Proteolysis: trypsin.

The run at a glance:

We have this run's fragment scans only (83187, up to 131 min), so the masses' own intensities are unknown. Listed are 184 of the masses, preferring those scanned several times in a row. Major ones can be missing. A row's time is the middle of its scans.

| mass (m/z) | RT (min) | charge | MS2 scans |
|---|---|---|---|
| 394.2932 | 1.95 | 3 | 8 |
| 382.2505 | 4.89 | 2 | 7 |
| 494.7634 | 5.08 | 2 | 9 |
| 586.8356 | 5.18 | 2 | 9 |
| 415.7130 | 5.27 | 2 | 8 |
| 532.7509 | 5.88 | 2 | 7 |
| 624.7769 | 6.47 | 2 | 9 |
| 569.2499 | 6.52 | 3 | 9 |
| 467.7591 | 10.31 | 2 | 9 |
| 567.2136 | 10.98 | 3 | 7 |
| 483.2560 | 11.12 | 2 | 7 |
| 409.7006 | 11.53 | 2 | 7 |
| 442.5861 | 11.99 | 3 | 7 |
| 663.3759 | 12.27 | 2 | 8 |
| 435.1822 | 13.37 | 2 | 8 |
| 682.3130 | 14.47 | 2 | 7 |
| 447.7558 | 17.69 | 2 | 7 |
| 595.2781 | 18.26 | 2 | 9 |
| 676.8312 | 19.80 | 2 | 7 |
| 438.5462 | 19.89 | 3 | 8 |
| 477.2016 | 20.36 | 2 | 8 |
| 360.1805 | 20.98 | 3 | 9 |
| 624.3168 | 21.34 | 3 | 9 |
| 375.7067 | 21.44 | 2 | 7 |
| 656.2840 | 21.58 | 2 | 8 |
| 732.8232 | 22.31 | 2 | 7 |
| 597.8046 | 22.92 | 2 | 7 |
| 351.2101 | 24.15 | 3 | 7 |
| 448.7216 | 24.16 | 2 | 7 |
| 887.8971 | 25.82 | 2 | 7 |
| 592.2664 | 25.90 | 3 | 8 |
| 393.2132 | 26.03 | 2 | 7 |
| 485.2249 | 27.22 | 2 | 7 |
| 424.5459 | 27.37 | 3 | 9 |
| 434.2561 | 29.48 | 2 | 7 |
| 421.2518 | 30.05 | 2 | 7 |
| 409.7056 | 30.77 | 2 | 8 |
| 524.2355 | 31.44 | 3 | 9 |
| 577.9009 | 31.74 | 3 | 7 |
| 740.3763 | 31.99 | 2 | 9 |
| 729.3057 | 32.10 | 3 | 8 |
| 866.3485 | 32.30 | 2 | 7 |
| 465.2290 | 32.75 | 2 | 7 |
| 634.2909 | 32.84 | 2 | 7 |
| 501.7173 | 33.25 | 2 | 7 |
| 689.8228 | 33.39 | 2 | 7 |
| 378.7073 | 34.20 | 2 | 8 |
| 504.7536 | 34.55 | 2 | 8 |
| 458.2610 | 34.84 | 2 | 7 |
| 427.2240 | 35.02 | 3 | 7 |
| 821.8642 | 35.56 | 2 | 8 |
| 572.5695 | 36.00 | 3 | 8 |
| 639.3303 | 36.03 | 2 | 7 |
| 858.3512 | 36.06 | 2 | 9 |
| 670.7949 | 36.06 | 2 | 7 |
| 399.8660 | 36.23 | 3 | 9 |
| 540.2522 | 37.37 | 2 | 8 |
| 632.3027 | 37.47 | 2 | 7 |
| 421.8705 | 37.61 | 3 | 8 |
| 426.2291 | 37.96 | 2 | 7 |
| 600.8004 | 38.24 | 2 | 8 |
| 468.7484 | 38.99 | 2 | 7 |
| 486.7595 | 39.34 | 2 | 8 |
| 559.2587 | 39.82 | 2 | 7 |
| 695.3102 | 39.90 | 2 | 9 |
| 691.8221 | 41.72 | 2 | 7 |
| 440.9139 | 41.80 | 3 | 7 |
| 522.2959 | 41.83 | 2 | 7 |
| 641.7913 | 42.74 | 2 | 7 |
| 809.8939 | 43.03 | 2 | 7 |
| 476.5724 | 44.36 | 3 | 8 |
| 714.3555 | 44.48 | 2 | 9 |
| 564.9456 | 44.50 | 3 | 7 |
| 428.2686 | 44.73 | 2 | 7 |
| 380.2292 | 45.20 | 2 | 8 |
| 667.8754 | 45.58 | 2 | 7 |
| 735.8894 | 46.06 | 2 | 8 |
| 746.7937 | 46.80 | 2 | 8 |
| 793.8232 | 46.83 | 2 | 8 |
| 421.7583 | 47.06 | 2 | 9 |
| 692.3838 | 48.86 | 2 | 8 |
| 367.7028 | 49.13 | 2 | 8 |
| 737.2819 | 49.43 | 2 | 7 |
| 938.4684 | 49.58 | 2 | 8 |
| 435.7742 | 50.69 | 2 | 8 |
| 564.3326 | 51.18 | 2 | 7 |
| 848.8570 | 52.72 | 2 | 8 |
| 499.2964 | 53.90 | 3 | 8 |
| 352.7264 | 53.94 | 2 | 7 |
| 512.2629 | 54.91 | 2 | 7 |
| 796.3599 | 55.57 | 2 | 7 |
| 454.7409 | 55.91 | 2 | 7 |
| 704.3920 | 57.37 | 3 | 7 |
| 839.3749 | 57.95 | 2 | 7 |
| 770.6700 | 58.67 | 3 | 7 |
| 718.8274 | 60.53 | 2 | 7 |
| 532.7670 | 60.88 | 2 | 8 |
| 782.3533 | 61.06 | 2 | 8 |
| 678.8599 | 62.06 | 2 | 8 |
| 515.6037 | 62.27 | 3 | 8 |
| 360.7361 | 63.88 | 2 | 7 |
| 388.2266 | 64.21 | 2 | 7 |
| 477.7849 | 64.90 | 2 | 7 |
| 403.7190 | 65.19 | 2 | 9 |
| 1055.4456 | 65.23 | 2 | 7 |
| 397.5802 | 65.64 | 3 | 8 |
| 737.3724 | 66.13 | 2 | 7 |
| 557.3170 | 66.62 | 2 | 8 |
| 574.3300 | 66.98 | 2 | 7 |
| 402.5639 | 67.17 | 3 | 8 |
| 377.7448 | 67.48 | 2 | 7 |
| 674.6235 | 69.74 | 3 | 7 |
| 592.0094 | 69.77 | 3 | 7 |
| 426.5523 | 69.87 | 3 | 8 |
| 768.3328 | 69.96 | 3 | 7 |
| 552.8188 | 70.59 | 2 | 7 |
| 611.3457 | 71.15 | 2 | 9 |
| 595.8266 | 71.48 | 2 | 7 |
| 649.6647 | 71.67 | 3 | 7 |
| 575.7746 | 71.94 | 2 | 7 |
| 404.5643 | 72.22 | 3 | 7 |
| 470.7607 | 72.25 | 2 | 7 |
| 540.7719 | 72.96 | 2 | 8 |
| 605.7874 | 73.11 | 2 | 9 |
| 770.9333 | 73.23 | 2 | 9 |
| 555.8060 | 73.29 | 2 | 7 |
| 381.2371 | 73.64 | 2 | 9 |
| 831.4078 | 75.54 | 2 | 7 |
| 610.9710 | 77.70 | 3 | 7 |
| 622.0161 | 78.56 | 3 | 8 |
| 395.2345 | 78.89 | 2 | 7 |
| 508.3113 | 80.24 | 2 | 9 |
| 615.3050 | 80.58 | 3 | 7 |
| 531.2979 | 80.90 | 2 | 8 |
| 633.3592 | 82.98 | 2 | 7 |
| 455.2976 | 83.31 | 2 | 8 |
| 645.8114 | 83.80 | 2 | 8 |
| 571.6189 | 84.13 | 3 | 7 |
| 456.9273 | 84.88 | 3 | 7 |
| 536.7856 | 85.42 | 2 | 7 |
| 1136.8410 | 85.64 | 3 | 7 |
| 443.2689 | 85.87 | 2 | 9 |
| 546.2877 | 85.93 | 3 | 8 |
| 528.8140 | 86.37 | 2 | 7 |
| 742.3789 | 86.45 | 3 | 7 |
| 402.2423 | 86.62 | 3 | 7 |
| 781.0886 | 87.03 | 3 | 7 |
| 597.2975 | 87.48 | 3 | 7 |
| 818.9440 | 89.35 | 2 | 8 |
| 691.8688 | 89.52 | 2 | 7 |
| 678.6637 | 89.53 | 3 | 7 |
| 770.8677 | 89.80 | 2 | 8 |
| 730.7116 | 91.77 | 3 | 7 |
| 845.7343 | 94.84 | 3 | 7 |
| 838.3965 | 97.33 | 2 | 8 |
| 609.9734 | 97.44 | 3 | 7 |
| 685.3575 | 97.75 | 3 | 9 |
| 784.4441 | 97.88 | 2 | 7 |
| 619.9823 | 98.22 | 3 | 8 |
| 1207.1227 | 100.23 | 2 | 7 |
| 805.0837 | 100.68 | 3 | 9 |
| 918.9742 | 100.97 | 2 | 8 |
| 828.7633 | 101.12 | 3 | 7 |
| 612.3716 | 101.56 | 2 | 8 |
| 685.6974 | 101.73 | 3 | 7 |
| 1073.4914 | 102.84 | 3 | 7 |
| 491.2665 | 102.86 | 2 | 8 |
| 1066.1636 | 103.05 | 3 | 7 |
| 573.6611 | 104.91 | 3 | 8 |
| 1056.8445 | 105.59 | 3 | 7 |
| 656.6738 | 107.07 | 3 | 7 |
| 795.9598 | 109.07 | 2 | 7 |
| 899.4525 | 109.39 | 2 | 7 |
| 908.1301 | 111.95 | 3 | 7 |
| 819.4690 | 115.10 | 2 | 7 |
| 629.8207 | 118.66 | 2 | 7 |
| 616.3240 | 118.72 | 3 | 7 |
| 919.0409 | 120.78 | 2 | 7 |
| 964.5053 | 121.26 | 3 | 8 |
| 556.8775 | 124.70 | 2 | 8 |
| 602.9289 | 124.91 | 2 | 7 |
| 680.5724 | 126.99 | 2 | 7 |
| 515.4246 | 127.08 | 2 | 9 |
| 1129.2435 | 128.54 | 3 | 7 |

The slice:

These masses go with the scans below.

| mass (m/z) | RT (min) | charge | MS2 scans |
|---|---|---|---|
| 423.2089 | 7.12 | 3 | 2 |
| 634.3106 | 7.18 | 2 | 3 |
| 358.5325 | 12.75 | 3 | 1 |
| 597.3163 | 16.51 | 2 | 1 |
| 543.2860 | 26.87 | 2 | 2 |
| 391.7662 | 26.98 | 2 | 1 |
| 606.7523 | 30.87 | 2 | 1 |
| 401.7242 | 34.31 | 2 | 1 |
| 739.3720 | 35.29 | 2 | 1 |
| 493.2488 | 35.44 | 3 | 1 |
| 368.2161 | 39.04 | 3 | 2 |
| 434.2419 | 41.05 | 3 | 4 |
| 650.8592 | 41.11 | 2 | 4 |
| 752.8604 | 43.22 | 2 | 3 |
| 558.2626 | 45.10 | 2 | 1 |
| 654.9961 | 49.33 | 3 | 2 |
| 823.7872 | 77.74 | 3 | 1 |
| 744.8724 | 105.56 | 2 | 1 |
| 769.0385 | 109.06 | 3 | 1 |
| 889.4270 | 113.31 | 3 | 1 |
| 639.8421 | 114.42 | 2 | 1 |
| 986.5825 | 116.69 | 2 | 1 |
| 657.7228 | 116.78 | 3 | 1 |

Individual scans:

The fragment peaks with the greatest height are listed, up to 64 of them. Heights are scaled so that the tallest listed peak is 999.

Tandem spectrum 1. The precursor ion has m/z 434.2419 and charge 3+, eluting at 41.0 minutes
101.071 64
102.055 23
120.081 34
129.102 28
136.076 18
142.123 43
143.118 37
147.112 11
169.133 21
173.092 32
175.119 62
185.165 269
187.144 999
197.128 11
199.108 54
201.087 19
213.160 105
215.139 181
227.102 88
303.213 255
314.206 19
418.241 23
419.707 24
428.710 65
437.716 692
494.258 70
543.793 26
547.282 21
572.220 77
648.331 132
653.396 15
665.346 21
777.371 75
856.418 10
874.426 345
Peptide candidates:
#1 TIVLPETEDKR | 0.99
Marked peaks:
| m/z | ion |
|---|---|
| 175.119 | y1 |
| 303.213 | y2 |
| 418.241 | y3 |
| 547.282 | y4 |
| 648.331 | y5 |
| 777.371 | y6 |
| 874.426 | y7 |
| 437.716 | y7²⁺ |
| 494.258 | y8²⁺ |
| 543.793 | y9²⁺ |
| 215.139 | b2 |
| 314.206 | b3 |
| 856.418 | y7-H2O |
| 428.710 | y7-H2O²⁺ |
| 197.128 | b2-H2O |
| 187.144 | a2 |
| 185.165 | int(IV-CO) |
| 199.108 | int(PE-CO) |
| 213.160 | int(IV) |
| 227.102 | int(PE) |
| 572.220 | int(PETED) |
| 102.055 | imm. E |

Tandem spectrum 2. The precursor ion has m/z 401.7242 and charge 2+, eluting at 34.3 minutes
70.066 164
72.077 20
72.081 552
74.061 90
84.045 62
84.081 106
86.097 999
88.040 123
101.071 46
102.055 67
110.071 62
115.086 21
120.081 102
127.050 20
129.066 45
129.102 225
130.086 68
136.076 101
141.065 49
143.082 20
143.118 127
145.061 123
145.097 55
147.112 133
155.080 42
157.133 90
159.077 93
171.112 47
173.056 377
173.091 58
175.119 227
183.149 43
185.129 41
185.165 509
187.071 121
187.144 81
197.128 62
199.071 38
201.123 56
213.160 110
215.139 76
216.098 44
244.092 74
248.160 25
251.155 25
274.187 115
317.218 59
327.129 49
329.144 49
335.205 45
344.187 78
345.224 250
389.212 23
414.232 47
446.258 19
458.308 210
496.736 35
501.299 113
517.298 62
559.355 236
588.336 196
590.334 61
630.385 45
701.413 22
Peptide candidates:
#1 DGATLAVR | 0.99
Marked peaks:
| m/z | ion |
|---|---|
| 175.119 | y1 |
| 274.187 | y2 |
| 345.224 | y3 |
| 458.308 | y4 |
| 559.355 | y5 |
| 173.056 | b2 |
| 244.092 | b3 |
| 335.205 | y7-H2O²⁺ |
| 327.129 | b4-H2O |
| 88.040 | a1 |
| 145.061 | a2 |
| 216.098 | a3 |
| 101.071 | int(GA-CO) |
| 129.066 | int(GA) |
| 143.118 | int(AV-CO) |
| 145.097 | int(AT-CO) |
| 155.080 | int(AT-H2O) |
| 157.133 | int(LA-CO) |
| 171.112 | int(AV) |
| 173.091 | int(AT) |
| 185.129 | int(LA) |
| 187.144 | int(TL-CO) |
| 197.128 | int(TL-H2O) |
| 215.139 | int(TL) |
| 72.081 | imm. V |
| 74.061 | imm. T |
| 86.097 | imm. L/I |

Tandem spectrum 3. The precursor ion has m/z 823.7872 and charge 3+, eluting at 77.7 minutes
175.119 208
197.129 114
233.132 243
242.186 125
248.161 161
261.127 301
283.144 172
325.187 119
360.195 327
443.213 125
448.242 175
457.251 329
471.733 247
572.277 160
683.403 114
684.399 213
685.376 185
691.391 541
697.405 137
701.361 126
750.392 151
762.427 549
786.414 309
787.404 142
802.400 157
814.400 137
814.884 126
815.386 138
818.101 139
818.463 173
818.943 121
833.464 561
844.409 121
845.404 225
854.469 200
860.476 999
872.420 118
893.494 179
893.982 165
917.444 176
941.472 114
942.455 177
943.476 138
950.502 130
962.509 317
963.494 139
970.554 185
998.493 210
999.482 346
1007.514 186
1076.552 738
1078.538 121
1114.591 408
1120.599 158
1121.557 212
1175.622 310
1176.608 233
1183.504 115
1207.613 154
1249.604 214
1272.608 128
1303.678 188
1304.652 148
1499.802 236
Peptide candidates:
#1 KIAEEIGKTPVQVNEAAGFVVNR | 0.98
Marked peaks:
| m/z | ion |
|---|---|
| 175.119 | y1 |
| 691.391 | y6 |
| 762.427 | y7 |
| 833.464 | y8 |
| 962.509 | y9 |
| 1076.552 | y10 |
| 1175.622 | y11 |
| 1303.678 | y12 |
| 1499.802 | y14 |
| 750.392 | y14²⁺ |
| 893.494 | y17²⁺ |
| 1114.591 | y21²⁺ |
| 242.186 | b2 |
| 684.399 | b6 |
| 970.554 | b9 |
| 697.405 | b13²⁺ |
| 818.943 | b15²⁺ |
| 854.469 | b16²⁺ |
| 818.101 | parent-NH3³⁺ |
| 325.187 | int(PVQ) |
| 443.213 | int(IAEE) |

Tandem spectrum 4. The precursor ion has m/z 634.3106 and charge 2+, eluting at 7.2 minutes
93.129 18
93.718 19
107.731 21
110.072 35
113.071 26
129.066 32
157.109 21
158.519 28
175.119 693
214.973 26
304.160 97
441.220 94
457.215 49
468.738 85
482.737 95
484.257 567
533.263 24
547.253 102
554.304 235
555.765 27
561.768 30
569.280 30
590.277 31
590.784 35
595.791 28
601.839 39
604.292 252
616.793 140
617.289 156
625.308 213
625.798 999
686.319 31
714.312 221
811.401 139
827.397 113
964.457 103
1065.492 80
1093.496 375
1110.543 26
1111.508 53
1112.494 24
Peptide candidates:
#1 AGGDRQELHER | 0.99
Marked peaks:
| m/z | ion |
|---|---|
| 175.119 | y1 |
| 304.160 | y2 |
| 441.220 | y3 |
| 554.304 | y4 |
| 811.401 | y6 |
| 484.257 | y7²⁺ |
| 129.066 | b2 |
| 457.215 | b5 |
| 714.312 | b7 |
| 827.397 | b8 |
| 964.457 | b9 |
| 482.737 | b9²⁺ |
| 1093.496 | b10 |
| 547.253 | b10²⁺ |
| 157.109 | y1-H2O |
| 561.768 | y9-NH3²⁺ |
| 590.277 | y10-NH3²⁺ |
| 686.319 | a7 |
| 625.308 | parent-H2O²⁺ |
| 625.798 | parent-NH3²⁺ |
| 110.072 | imm. H |
| 590.784 | y10-NH3²⁺ 13C |

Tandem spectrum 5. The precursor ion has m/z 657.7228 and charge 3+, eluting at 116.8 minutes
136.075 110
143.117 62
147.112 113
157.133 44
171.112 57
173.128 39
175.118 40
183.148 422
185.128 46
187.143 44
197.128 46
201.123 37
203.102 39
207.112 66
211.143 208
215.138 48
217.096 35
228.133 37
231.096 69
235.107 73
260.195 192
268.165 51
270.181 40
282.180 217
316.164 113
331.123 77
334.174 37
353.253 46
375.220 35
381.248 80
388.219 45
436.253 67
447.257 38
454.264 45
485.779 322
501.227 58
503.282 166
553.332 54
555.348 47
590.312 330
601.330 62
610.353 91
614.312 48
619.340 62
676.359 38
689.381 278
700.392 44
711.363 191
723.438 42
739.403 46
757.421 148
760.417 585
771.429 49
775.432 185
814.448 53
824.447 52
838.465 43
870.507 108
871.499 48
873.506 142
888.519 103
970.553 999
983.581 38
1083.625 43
Peptide candidates:
#1 FSVLTAVGLLPIAVSGADIK | 0.99
Marked peaks:
| m/z | ion |
|---|---|
| 147.112 | y1 |
| 260.195 | y2 |
| 375.220 | y3 |
| 503.282 | y5 |
| 590.312 | y6 |
| 689.381 | y7 |
| 760.417 | y8 |
| 873.506 | y9 |
| 970.553 | y10 |
| 485.779 | y10²⁺ |
| 1083.625 | y11 |
| 235.107 | b2 |
| 334.174 | b3 |
| 447.257 | b4 |
| 619.340 | b6 |
| 775.432 | b8 |
| 888.519 | b9 |
| 217.096 | b2-H2O |
| 316.164 | b3-H2O |
| 601.330 | b6-H2O |
| 757.421 | b8-H2O |
| 870.507 | b9-H2O |
| 983.581 | b10-H2O |
| 207.112 | a2 |
| 143.117 | int(AV-CO) |
| 157.133 | int(IA-CO) |
| 171.112 | int(AV) |
| 183.148 | int(LP-CO) |
| 185.128 | int(IA) |
| 187.143 | int(LT-CO) |
| 197.128 | int(LT-H2O) |
| 211.143 | int(LP) |
| 215.138 | int(LT) |
| 228.133 | int(AVG) |
| 270.181 | int(VGL) |
| 282.180 | int(PIA) |
| 331.123 | int(SGAD) |
| 381.248 | int(GLLP) |

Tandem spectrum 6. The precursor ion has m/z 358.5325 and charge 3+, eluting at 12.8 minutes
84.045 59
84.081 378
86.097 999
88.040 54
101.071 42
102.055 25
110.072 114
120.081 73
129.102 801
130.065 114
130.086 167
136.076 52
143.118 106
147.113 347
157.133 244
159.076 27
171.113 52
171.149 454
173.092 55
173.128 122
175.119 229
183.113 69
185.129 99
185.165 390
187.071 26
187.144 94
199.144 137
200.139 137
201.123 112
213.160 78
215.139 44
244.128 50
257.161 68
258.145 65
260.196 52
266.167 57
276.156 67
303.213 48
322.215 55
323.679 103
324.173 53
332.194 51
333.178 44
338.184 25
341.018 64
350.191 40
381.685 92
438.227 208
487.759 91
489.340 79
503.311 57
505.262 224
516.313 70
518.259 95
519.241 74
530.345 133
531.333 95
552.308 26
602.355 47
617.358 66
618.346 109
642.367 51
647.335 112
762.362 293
Peptide candidates:
#1 VVIDKNEEK | 0.99
Marked peaks:
| m/z | ion |
|---|---|
| 147.113 | y1 |
| 276.156 | y2 |
| 519.241 | y4 |
| 647.335 | y5 |
| 324.173 | y5²⁺ |
| 762.362 | y6 |
| 381.685 | y6²⁺ |
| 438.227 | y7²⁺ |
| 487.759 | y8²⁺ |
| 199.144 | b2 |
| 129.102 | y1-H2O |
| 130.086 | y1-NH3 |
| 258.145 | y2-H2O |
| 171.149 | a2 |
| 84.045 | imm. E-H2O |
| 84.081 | imm. K-NH3 |
| 86.097 | imm. L/I |
| 88.040 | imm. D |
| 102.055 | imm. E |

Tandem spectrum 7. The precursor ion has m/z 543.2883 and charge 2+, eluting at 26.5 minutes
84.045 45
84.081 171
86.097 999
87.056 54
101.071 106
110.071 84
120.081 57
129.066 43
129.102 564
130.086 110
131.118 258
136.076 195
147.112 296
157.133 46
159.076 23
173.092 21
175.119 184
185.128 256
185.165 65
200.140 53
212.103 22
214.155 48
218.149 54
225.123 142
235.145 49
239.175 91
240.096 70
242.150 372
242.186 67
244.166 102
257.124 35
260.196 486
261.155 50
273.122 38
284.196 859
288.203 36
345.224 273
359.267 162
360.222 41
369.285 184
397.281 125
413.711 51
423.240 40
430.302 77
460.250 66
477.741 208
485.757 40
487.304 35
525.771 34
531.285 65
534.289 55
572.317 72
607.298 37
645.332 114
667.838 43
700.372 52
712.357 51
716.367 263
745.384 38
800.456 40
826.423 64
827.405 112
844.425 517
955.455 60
Peptide candidates:
#1 IQQANADGLR | 0.99
Marked peaks:
| m/z | ion |
|---|---|
| 175.119 | y1 |
| 288.203 | y2 |
| 345.224 | y3 |
| 460.250 | y4 |
| 531.285 | y5 |
| 645.332 | y6 |
| 716.367 | y7 |
| 844.425 | y8 |
| 242.150 | b2 |
| 826.423 | y8-H2O |
| 827.405 | y8-NH3 |
| 413.711 | y8-H2O²⁺ |
| 955.455 | y9-NH3 |
| 477.741 | y9-H2O²⁺ |
| 225.123 | b2-NH3 |
| 214.155 | a2 |
| 257.124 | int(QQ) |
| 84.045 | imm. Q-NH3 |
| 86.097 | imm. L/I |
| 87.056 | imm. N |
| 101.071 | imm. Q |

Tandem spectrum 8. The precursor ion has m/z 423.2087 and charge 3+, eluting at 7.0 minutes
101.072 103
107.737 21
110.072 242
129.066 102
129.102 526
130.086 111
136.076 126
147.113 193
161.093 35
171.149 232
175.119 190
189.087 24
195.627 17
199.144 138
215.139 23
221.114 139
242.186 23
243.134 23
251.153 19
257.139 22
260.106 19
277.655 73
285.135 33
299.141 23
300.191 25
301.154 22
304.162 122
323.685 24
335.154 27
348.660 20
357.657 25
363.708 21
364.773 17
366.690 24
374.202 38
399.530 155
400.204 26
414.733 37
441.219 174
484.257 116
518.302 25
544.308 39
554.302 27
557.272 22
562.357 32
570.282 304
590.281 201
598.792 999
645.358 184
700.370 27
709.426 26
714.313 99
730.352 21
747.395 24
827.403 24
Same neutral mass as scan 4, at another charge and at about the same time. Recurring here: that scan's b2, b7, b8, y1, y2, y3, y4 and y7²⁺.
Peptide candidates:
#1 AGGDRQELHER | 0.99
Marked peaks:
| m/z | ion |
|---|---|
| 175.119 | y1 |
| 304.162 | y2 |
| 441.219 | y3 |
| 221.114 | y3²⁺ |
| 554.302 | y4 |
| 277.655 | y4²⁺ |
| 484.257 | y7²⁺ |
| 570.282 | y9²⁺ |
| 598.792 | y10²⁺ |
| 399.530 | y10³⁺ |
| 129.066 | b2 |
| 714.313 | b7 |
| 357.657 | b7²⁺ |
| 827.403 | b8 |
| 590.281 | y10-NH3²⁺ |
| 348.660 | b7-H2O²⁺ |
| 101.072 | a2 |
| 215.139 | int(EL-CO) |
| 243.134 | int(EL) |
| 110.072 | imm. H |

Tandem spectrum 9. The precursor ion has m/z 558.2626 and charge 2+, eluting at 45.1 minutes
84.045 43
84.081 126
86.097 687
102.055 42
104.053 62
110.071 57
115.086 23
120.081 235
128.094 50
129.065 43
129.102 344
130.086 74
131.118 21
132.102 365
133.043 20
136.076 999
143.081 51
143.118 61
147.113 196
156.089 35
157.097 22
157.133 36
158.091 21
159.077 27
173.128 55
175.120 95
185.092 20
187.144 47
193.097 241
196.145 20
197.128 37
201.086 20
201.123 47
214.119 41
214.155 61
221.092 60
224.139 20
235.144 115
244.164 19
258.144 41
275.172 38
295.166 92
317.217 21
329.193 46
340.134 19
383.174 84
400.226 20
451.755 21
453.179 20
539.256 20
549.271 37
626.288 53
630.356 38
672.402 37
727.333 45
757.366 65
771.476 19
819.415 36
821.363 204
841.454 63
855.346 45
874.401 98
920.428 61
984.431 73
Peptide candidates: not identified

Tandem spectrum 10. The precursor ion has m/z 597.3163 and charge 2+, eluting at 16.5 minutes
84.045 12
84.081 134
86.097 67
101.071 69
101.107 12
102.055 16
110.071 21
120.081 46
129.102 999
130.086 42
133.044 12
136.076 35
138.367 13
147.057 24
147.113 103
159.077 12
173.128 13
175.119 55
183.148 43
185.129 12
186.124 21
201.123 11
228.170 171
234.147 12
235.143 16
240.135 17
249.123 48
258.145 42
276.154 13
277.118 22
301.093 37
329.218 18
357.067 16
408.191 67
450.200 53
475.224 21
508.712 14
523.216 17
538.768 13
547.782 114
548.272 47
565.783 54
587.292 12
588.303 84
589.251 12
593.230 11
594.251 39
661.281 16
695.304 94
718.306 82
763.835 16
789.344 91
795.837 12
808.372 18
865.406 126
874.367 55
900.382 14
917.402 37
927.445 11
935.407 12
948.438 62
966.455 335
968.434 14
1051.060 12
Peptide candidates:
#1 VKTGLTADC[Carbamidomethyl]TK | 0.99
Marked peaks:
| m/z | ion |
|---|---|
| 147.113 | y1 |
| 408.191 | y3 |
| 523.216 | y4 |
| 594.251 | y5 |
| 695.304 | y6 |
| 865.406 | y8 |
| 966.455 | y9 |
| 547.782 | y10²⁺ |
| 228.170 | b2 |
| 329.218 | b3 |
| 129.102 | y1-H2O |
| 130.086 | y1-NH3 |
| 948.438 | y9-H2O |
| 475.224 | y9-NH3²⁺ |
| 538.768 | y10-H2O²⁺ |
| 588.303 | parent-H2O²⁺ |
| 84.081 | imm. K-NH3 |
| 86.097 | imm. L/I |
| 101.107 | imm. K |
| 133.044 | imm. C(cam) |

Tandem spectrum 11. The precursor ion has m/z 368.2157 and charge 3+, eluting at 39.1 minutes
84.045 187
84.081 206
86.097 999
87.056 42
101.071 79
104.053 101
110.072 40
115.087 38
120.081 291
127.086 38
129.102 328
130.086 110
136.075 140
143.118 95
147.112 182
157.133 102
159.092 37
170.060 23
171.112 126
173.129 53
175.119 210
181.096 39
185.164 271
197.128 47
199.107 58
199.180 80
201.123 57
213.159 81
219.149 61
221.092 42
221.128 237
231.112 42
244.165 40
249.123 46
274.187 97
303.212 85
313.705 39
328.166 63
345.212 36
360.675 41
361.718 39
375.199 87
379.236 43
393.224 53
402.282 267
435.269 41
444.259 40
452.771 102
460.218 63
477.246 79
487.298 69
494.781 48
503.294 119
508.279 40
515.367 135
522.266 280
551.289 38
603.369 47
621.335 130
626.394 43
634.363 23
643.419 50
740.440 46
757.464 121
Peptide candidates:
#1 PTFNQLVRK | 0.99
Marked peaks:
| m/z | ion |
|---|---|
| 147.112 | y1 |
| 303.212 | y2 |
| 402.282 | y3 |
| 515.367 | y4 |
| 643.419 | y5 |
| 757.464 | y6 |
| 379.236 | y6²⁺ |
| 452.771 | y7²⁺ |
| 503.294 | y8²⁺ |
| 199.107 | b2 |
| 460.218 | b4 |
| 129.102 | y1-H2O |
| 130.086 | y1-NH3 |
| 626.394 | y5-NH3 |
| 313.705 | y5-NH3²⁺ |
| 740.440 | y6-NH3 |
| 444.259 | y7-NH3²⁺ |
| 494.781 | y8-NH3²⁺ |
| 181.096 | b2-H2O |
| 328.166 | b3-H2O |
| 171.112 | a2 |
| 185.164 | int(LV-CO) |
| 213.159 | int(LV) |
| 221.128 | int(TF-CO) |
| 231.112 | int(TF-H2O) |
| 249.123 | int(TF) |
| 84.045 | imm. Q-NH3 |
| 84.081 | imm. K-NH3 |
| 86.097 | imm. L/I |
| 87.056 | imm. N |
| 101.071 | imm. Q |
| 120.081 | imm. F |

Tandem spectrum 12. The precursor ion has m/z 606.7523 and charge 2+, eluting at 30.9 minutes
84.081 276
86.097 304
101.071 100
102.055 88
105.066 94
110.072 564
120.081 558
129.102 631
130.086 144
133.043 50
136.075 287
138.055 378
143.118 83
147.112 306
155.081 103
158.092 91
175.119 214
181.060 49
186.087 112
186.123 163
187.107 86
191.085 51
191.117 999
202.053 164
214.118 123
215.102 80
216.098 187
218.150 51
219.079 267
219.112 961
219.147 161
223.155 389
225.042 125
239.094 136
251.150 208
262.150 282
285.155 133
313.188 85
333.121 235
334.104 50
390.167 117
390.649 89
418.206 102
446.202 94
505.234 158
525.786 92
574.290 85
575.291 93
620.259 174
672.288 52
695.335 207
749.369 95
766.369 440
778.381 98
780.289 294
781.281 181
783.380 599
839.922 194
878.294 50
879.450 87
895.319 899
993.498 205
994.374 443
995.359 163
Peptide candidates: no reliable match

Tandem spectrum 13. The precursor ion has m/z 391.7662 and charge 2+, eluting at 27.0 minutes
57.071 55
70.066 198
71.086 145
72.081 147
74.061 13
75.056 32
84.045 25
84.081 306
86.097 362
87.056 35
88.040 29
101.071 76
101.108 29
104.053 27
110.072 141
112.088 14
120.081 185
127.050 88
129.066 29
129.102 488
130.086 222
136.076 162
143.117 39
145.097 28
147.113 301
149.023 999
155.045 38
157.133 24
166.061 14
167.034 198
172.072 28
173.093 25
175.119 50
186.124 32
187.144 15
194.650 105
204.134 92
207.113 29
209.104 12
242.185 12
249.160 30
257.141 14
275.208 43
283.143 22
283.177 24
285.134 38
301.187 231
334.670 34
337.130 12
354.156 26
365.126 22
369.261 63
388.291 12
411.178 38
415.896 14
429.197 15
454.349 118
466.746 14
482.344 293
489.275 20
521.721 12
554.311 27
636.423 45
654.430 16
Peptide candidates:
#1 RLVIPGK | 0.85
Marked peaks:
| m/z | ion |
|---|---|
| 147.113 | y1 |
| 204.134 | y2 |
| 301.187 | y3 |
| 369.261 | b3 |
| 482.344 | b4 |
| 636.423 | b6 |
| 129.102 | y1-H2O |
| 130.086 | y1-NH3 |
| 186.124 | y2-H2O |
| 283.177 | y3-H2O |
| 454.349 | a4 |
| 70.066 | imm. P |
| 72.081 | imm. V |
| 84.081 | imm. K-NH3 |
| 86.097 | imm. L/I |
| 101.108 | imm. K |
| 112.088 | imm. R-NH3 |

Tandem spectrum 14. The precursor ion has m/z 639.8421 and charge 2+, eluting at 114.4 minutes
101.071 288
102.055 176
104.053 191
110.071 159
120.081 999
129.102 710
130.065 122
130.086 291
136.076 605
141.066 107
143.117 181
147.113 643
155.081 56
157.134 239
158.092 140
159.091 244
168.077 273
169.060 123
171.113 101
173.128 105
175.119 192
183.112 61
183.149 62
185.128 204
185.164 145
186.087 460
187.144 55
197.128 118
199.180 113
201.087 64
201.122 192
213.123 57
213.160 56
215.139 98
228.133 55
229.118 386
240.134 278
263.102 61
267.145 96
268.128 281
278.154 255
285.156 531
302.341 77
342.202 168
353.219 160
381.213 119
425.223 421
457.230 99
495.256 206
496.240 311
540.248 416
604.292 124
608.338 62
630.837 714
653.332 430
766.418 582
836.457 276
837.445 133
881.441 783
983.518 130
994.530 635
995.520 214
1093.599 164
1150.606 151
Peptide candidates:
#1 QGVLDLIDFMK | 0.99
Marked peaks:
| m/z | ion |
|---|---|
| 147.113 | y1 |
| 278.154 | y2 |
| 425.223 | y3 |
| 540.248 | y4 |
| 653.332 | y5 |
| 766.418 | y6 |
| 881.441 | y7 |
| 994.530 | y8 |
| 1093.599 | y9 |
| 1150.606 | y10 |
| 186.087 | b2 |
| 285.156 | b3 |
| 129.102 | y1-H2O |
| 130.086 | y1-NH3 |
| 168.077 | b2-H2O |
| 169.060 | b2-NH3 |
| 267.145 | b3-H2O |
| 268.128 | b3-NH3 |
| 381.213 | b4-NH3 |
| 495.256 | b5-H2O |
| 496.240 | b5-NH3 |
| 608.338 | b6-H2O |
| 836.457 | b8-H2O |
| 983.518 | b9-H2O |
| 101.071 | a1 |
| 158.092 | a2 |
| 630.837 | parent-H2O²⁺ |
| 185.164 | int(VL-CO) |
| 201.122 | int(LD-CO) |
| 213.160 | int(VL) |
| 229.118 | int(LD) |
| 263.102 | int(DF) |
| 342.202 | int(LDL) |
| 457.230 | int(DLID) |
| 104.053 | imm. M |
| 120.081 | imm. F |

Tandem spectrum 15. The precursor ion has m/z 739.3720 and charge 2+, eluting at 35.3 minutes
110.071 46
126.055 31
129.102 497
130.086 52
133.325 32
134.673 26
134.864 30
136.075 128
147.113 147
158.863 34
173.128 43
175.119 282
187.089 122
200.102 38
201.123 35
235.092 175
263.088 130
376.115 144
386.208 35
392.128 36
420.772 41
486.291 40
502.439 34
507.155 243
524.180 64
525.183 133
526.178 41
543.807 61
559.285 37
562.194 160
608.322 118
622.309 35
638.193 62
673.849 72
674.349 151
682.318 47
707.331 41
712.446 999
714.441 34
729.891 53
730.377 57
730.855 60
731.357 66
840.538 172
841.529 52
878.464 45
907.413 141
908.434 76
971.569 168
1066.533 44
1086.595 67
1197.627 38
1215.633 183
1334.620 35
Peptide candidates:
#1 MMEDMKPQALKR | 0.99
Marked peaks:
| m/z | ion |
|---|---|
| 175.119 | y1 |
| 712.446 | y6 |
| 840.538 | y7 |
| 420.772 | y7²⁺ |
| 971.569 | y8 |
| 486.291 | y8²⁺ |
| 1086.595 | y9 |
| 543.807 | y9²⁺ |
| 1215.633 | y10 |
| 608.322 | y10²⁺ |
| 673.849 | y11²⁺ |
| 263.088 | b2 |
| 392.128 | b3 |
| 507.155 | b4 |
| 638.193 | b5 |
| 1197.627 | y10-H2O |
| 235.092 | a2 |
| 730.377 | parent-H2O²⁺ |
| 730.855 | parent-NH3²⁺ |
| 200.102 | int(QA) |
| 376.115 | int(MED) |
| 731.357 | parent-NH3²⁺ 13C |

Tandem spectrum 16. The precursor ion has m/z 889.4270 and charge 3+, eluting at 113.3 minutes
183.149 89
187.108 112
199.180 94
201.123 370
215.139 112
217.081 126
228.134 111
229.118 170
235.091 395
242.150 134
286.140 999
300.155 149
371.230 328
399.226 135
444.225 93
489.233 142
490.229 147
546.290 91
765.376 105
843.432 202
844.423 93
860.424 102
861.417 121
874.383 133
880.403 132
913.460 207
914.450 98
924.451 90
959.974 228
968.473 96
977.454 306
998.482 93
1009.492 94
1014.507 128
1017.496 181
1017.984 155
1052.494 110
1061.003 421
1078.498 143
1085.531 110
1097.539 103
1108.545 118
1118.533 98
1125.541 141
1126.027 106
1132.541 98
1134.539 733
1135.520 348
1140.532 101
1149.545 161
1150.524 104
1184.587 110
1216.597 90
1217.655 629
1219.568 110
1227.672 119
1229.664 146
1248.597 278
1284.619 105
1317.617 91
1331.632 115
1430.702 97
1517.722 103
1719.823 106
Peptide candidates:
#1 NIPAGTYYAGVHSWNRTASENDNK selected as M+1 | 0.40
Marked peaks:
| m/z | ion |
|---|---|
| 490.229 | y4 |
| 1135.520 | y20²⁺ |
| 1219.568 | y22²⁺ |
| 228.134 | b2 |
| 880.403 | b8 |
| 1331.632 | b13 |
| 1517.722 | b14 |

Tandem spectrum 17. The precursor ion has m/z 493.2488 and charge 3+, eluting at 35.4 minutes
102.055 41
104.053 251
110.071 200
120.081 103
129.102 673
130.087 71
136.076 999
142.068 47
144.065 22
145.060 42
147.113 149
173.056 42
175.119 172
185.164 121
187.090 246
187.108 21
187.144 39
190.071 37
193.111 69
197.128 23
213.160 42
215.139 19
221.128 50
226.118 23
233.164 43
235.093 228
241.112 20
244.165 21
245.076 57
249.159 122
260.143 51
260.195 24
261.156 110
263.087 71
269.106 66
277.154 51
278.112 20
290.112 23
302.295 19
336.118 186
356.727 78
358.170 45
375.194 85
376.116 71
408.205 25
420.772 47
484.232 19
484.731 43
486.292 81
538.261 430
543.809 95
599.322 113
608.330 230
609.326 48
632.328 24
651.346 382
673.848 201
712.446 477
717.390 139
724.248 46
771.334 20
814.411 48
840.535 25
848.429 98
The same neutral mass as scan 15, at another charge and at about the same time. The peaks in common include scan 15's y1, y6, y7, y7²⁺, y8²⁺, y9²⁺, y10²⁺ and y11²⁺.
Peptide candidates:
#1 MMEDMKPQALKR | 0.99
Marked peaks:
| m/z | ion |
|---|---|
| 175.119 | y1 |
| 712.446 | y6 |
| 356.727 | y6²⁺ |
| 840.535 | y7 |
| 420.772 | y7²⁺ |
| 486.292 | y8²⁺ |
| 543.809 | y9²⁺ |
| 608.330 | y10²⁺ |
| 673.848 | y11²⁺ |
| 263.087 | b2 |
| 599.322 | y10-H2O²⁺ |
| 245.076 | b2-H2O |
| 235.093 | a2 |
| 376.116 | int(MED) |
| 102.055 | imm. E |
| 104.053 | imm. M |

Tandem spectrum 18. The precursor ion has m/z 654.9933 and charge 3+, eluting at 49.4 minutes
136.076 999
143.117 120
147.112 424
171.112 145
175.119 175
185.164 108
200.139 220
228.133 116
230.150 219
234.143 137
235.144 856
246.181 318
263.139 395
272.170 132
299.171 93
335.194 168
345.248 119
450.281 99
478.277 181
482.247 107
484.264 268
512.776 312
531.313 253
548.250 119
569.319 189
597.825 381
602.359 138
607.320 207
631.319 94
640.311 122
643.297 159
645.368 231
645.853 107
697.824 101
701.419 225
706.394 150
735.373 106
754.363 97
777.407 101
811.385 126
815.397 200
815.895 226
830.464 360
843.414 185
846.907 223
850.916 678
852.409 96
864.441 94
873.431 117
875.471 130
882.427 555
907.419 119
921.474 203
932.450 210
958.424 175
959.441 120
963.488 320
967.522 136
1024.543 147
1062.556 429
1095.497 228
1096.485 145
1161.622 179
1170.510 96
Peptide candidates:
#1 VYAC[Carbamidomethyl]EVTHQGLSSPVTKS | 0.90
#2 AKAANLDAIHDTVHEMAR | 0.05
Another sequence also explains some of the peaks.
Marked peaks (first sequence):
| m/z | ion |
|---|---|
| 234.143 | y2 |
| 335.194 | y3 |
| 531.313 | y5 |
| 875.471 | y9 |
| 735.373 | y14²⁺ |
| 815.397 | y15²⁺ |
| 850.916 | y16²⁺ |
| 932.450 | y17²⁺ |
| 263.139 | b2 |
| 235.144 | a2 |
| 299.171 | int(QGL) |
| 136.076 | imm. Y |
| 815.895 | y15²⁺ 13C |

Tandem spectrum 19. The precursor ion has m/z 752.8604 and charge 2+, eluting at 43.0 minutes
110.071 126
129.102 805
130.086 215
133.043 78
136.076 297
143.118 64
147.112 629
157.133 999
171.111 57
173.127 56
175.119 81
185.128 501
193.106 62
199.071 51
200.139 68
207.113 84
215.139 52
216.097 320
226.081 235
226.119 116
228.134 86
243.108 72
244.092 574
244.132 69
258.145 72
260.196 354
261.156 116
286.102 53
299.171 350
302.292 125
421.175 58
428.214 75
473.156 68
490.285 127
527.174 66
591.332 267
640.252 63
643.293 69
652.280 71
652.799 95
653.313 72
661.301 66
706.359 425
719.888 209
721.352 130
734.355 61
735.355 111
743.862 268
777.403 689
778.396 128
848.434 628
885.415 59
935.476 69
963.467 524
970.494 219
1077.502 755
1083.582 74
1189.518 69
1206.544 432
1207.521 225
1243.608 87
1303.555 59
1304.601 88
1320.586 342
Peptide candidates:
#1 ALNENDAADTTEIK | 0.99
Marked peaks:
| m/z | ion |
|---|---|
| 147.112 | y1 |
| 260.196 | y2 |
| 490.285 | y4 |
| 591.332 | y5 |
| 706.359 | y6 |
| 777.403 | y7 |
| 848.434 | y8 |
| 963.467 | y9 |
| 1077.502 | y10 |
| 1206.544 | y11 |
| 1320.586 | y12 |
| 185.128 | b2 |
| 299.171 | b3 |
| 428.214 | b4 |
| 129.102 | y1-H2O |
| 130.086 | y1-NH3 |
| 1189.518 | y11-NH3 |
| 1303.555 | y12-NH3 |
| 652.280 | y12-NH3²⁺ |
| 640.252 | b6-NH3 |
| 157.133 | a2 |
| 200.139 | int(LN-CO) |
| 216.097 | int(NE-CO) |
| 226.081 | int(NE-H2O) |
| 228.134 | int(LN) |
| 244.092 | int(NE) |

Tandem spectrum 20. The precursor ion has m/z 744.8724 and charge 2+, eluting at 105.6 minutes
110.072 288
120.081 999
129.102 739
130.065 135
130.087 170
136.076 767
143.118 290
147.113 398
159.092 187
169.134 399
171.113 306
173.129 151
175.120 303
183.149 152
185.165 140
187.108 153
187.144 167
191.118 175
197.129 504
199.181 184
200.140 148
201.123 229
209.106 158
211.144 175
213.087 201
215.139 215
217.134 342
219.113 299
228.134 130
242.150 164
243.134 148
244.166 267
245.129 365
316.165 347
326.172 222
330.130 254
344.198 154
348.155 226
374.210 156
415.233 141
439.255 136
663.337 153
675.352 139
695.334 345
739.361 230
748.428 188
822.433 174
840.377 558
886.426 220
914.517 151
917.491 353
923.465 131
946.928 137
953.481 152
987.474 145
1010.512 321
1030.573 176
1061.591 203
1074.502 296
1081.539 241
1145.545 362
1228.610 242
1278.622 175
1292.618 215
Peptide candidates:
#1 VPFASTFAM[Oxidation]FAAGR | 0.99
Marked peaks:
| m/z | ion |
|---|---|
| 175.120 | y1 |
| 374.210 | y4 |
| 739.361 | y7 |
| 886.426 | y8 |
| 987.474 | y9 |
| 1074.502 | y10 |
| 1145.545 | y11 |
| 1292.618 | y12 |
| 695.334 | y13²⁺ |
| 197.129 | b2 |
| 344.198 | b3 |
| 415.233 | b4 |
| 822.433 | y8-CH4SO |
| 1010.512 | y10-CH4SO |
| 1081.539 | y11-CH4SO |
| 1228.610 | y12-CH4SO |
| 663.337 | y13-CH4SO²⁺ |
| 169.134 | a2 |
| 316.165 | int(PFA) |
| 120.081 | imm. F |

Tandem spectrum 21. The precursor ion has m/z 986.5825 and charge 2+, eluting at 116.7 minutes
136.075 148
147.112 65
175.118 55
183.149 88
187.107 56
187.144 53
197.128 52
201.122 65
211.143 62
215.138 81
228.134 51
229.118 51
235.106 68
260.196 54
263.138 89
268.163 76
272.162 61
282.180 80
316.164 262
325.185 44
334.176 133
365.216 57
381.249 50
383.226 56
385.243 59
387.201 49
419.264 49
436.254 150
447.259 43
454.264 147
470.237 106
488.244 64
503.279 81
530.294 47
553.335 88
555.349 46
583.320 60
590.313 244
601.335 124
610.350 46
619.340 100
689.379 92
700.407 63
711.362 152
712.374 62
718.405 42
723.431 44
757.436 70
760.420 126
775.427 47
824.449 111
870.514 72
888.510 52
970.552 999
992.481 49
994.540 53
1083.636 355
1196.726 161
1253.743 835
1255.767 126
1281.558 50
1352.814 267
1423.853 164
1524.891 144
Peptide candidates:
#1 FSVLTAVGLLPIAVSGADIK selected as M+1 | 0.99
Marked peaks:
| m/z | ion |
|---|---|
| 147.112 | y1 |
| 260.196 | y2 |
| 503.279 | y5 |
| 590.313 | y6 |
| 689.379 | y7 |
| 760.420 | y8 |
| 970.552 | y10 |
| 1083.636 | y11 |
| 1196.726 | y12 |
| 1253.743 | y13 |
| 1352.814 | y14 |
| 1423.853 | y15 |
| 1524.891 | y16 |
| 235.106 | b2 |
| 334.176 | b3 |
| 447.259 | b4 |
| 619.340 | b6 |
| 718.405 | b7 |
| 775.427 | b8 |
| 888.510 | b9 |
| 316.164 | b3-H2O |
| 530.294 | b5-H2O |
| 601.335 | b6-H2O |
| 700.407 | b7-H2O |
| 870.514 | b9-H2O |
| 419.264 | a4 |
| 183.149 | int(LP-CO) |
| 187.107 | int(SV) |
| 187.144 | int(LT-CO) |
| 197.128 | int(LT-H2O) |
| 201.122 | int(DI-CO) |
| 211.143 | int(LP) |
| 215.138 | int(LT) |
| 228.134 | int(AVG) |
| 229.118 | int(DI) |
| 272.162 | int(TAV) |
| 282.180 | int(PIA) |
| 381.249 | int(GLLP) |
| 385.243 | int(VLTA) |

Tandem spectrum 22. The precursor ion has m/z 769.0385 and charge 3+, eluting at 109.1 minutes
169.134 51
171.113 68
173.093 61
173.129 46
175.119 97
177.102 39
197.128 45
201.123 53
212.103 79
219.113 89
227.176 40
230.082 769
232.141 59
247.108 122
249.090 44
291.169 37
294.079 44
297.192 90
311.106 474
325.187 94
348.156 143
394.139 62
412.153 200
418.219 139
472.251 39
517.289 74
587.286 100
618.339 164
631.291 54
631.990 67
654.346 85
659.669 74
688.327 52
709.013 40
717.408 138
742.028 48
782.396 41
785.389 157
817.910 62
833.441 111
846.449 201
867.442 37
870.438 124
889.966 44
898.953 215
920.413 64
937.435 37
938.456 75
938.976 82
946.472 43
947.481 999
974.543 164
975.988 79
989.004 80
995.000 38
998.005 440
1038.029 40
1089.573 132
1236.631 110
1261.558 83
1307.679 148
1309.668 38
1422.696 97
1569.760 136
Peptide candidates:
#1 YM[Oxidation]TPGGIFDAFDKEVTVWGR | 0.99
Marked peaks:
| m/z | ion |
|---|---|
| 175.119 | y1 |
| 232.141 | y2 |
| 418.219 | y3 |
| 517.289 | y4 |
| 618.339 | y5 |
| 717.408 | y6 |
| 846.449 | y7 |
| 974.543 | y8 |
| 1089.573 | y9 |
| 1236.631 | y10 |
| 1307.679 | y11 |
| 654.346 | y11²⁺ |
| 1422.696 | y12 |
| 1569.760 | y13 |
| 785.389 | y13²⁺ |
| 870.438 | y15²⁺ |
| 898.953 | y16²⁺ |
| 947.481 | y17²⁺ |
| 631.990 | y17³⁺ |
| 998.005 | y18²⁺ |
| 311.106 | b2 |
| 412.153 | b3 |
| 938.976 | y17-NH3²⁺ |
| 989.004 | y18-H2O²⁺ |
| 247.108 | b2-CH4SO |
| 348.156 | b3-CH4SO |
| 394.139 | b3-H2O |
| 171.113 | int(GI) |
| 173.129 | int(VT-CO) |
| 201.123 | int(VT) |
| 212.103 | int(PGG) |
| 219.113 | int(AF) |
| 249.090 | int(M[Oxidation]T) |
| 325.187 | int(PGGI) |
| 587.286 | int(PGGIFD) |

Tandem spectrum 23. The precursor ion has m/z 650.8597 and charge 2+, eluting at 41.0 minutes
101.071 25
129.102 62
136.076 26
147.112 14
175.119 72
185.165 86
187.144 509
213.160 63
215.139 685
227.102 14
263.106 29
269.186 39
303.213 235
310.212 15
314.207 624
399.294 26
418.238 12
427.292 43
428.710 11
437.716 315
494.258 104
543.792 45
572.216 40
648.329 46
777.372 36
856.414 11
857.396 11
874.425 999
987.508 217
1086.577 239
Same neutral mass as scan 1, at another charge and at about the same time. The peaks in common include scan 1's y2, y3, y5, y6, y7, y7²⁺, y8²⁺ and y9²⁺.
Peptide candidates:
#1 TIVLPETEDKR | 0.99
Marked peaks:
| m/z | ion |
|---|---|
| 175.119 | y1 |
| 303.213 | y2 |
| 418.238 | y3 |
| 648.329 | y5 |
| 777.372 | y6 |
| 874.425 | y7 |
| 437.716 | y7²⁺ |
| 987.508 | y8 |
| 494.258 | y8²⁺ |
| 1086.577 | y9 |
| 543.792 | y9²⁺ |
| 215.139 | b2 |
| 314.207 | b3 |
| 427.292 | b4 |
| 856.414 | y7-H2O |
| 857.396 | y7-NH3 |
| 428.710 | y7-H2O²⁺ |
| 187.144 | a2 |
| 399.294 | a4 |
| 185.165 | int(IV-CO) |
| 213.160 | int(IV) |
| 227.102 | int(PE) |
| 310.212 | int(VLP) |
| 572.216 | int(PETED) |

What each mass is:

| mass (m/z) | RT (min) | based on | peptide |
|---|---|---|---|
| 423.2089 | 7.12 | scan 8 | AGGDRQELHER |
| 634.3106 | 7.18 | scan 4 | AGGDRQELHER |
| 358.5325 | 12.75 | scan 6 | VVIDKNEEK |
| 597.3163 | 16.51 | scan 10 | VKTGLTADC[Carbamidomethyl]TK |
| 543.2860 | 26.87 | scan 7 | IQQANADGLR |
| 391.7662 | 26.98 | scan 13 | RLVIPGK |
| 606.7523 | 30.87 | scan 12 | no label |
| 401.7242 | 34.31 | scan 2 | DGATLAVR |
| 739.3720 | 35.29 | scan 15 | MMEDMKPQALKR |
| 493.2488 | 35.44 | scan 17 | MMEDMKPQALKR |
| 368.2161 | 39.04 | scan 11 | PTFNQLVRK |
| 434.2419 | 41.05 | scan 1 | TIVLPETEDKR |
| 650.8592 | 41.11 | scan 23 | TIVLPETEDKR |
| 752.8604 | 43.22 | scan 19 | ALNENDAADTTEIK |
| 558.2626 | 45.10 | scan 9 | no label |
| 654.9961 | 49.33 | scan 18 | VYAC[Carbamidomethyl]EVTHQGLSSPVTKS |
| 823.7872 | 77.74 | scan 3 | KIAEEIGKTPVQVNEAAGFVVNR |
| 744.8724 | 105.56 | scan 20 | VPFASTFAM[Oxidation]FAAGR |
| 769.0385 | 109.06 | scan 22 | YM[Oxidation]TPGGIFDAFDKEVTVWGR |
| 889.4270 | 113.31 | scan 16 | NIPAGTYYAGVHSWNRTASENDNK selected as M+1 (only a guess) |
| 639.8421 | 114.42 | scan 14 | QGVLDLIDFMK |
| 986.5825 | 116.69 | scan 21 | FSVLTAVGLLPIAVSGADIK selected as M+1 |
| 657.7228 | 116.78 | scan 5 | FSVLTAVGLLPIAVSGADIK |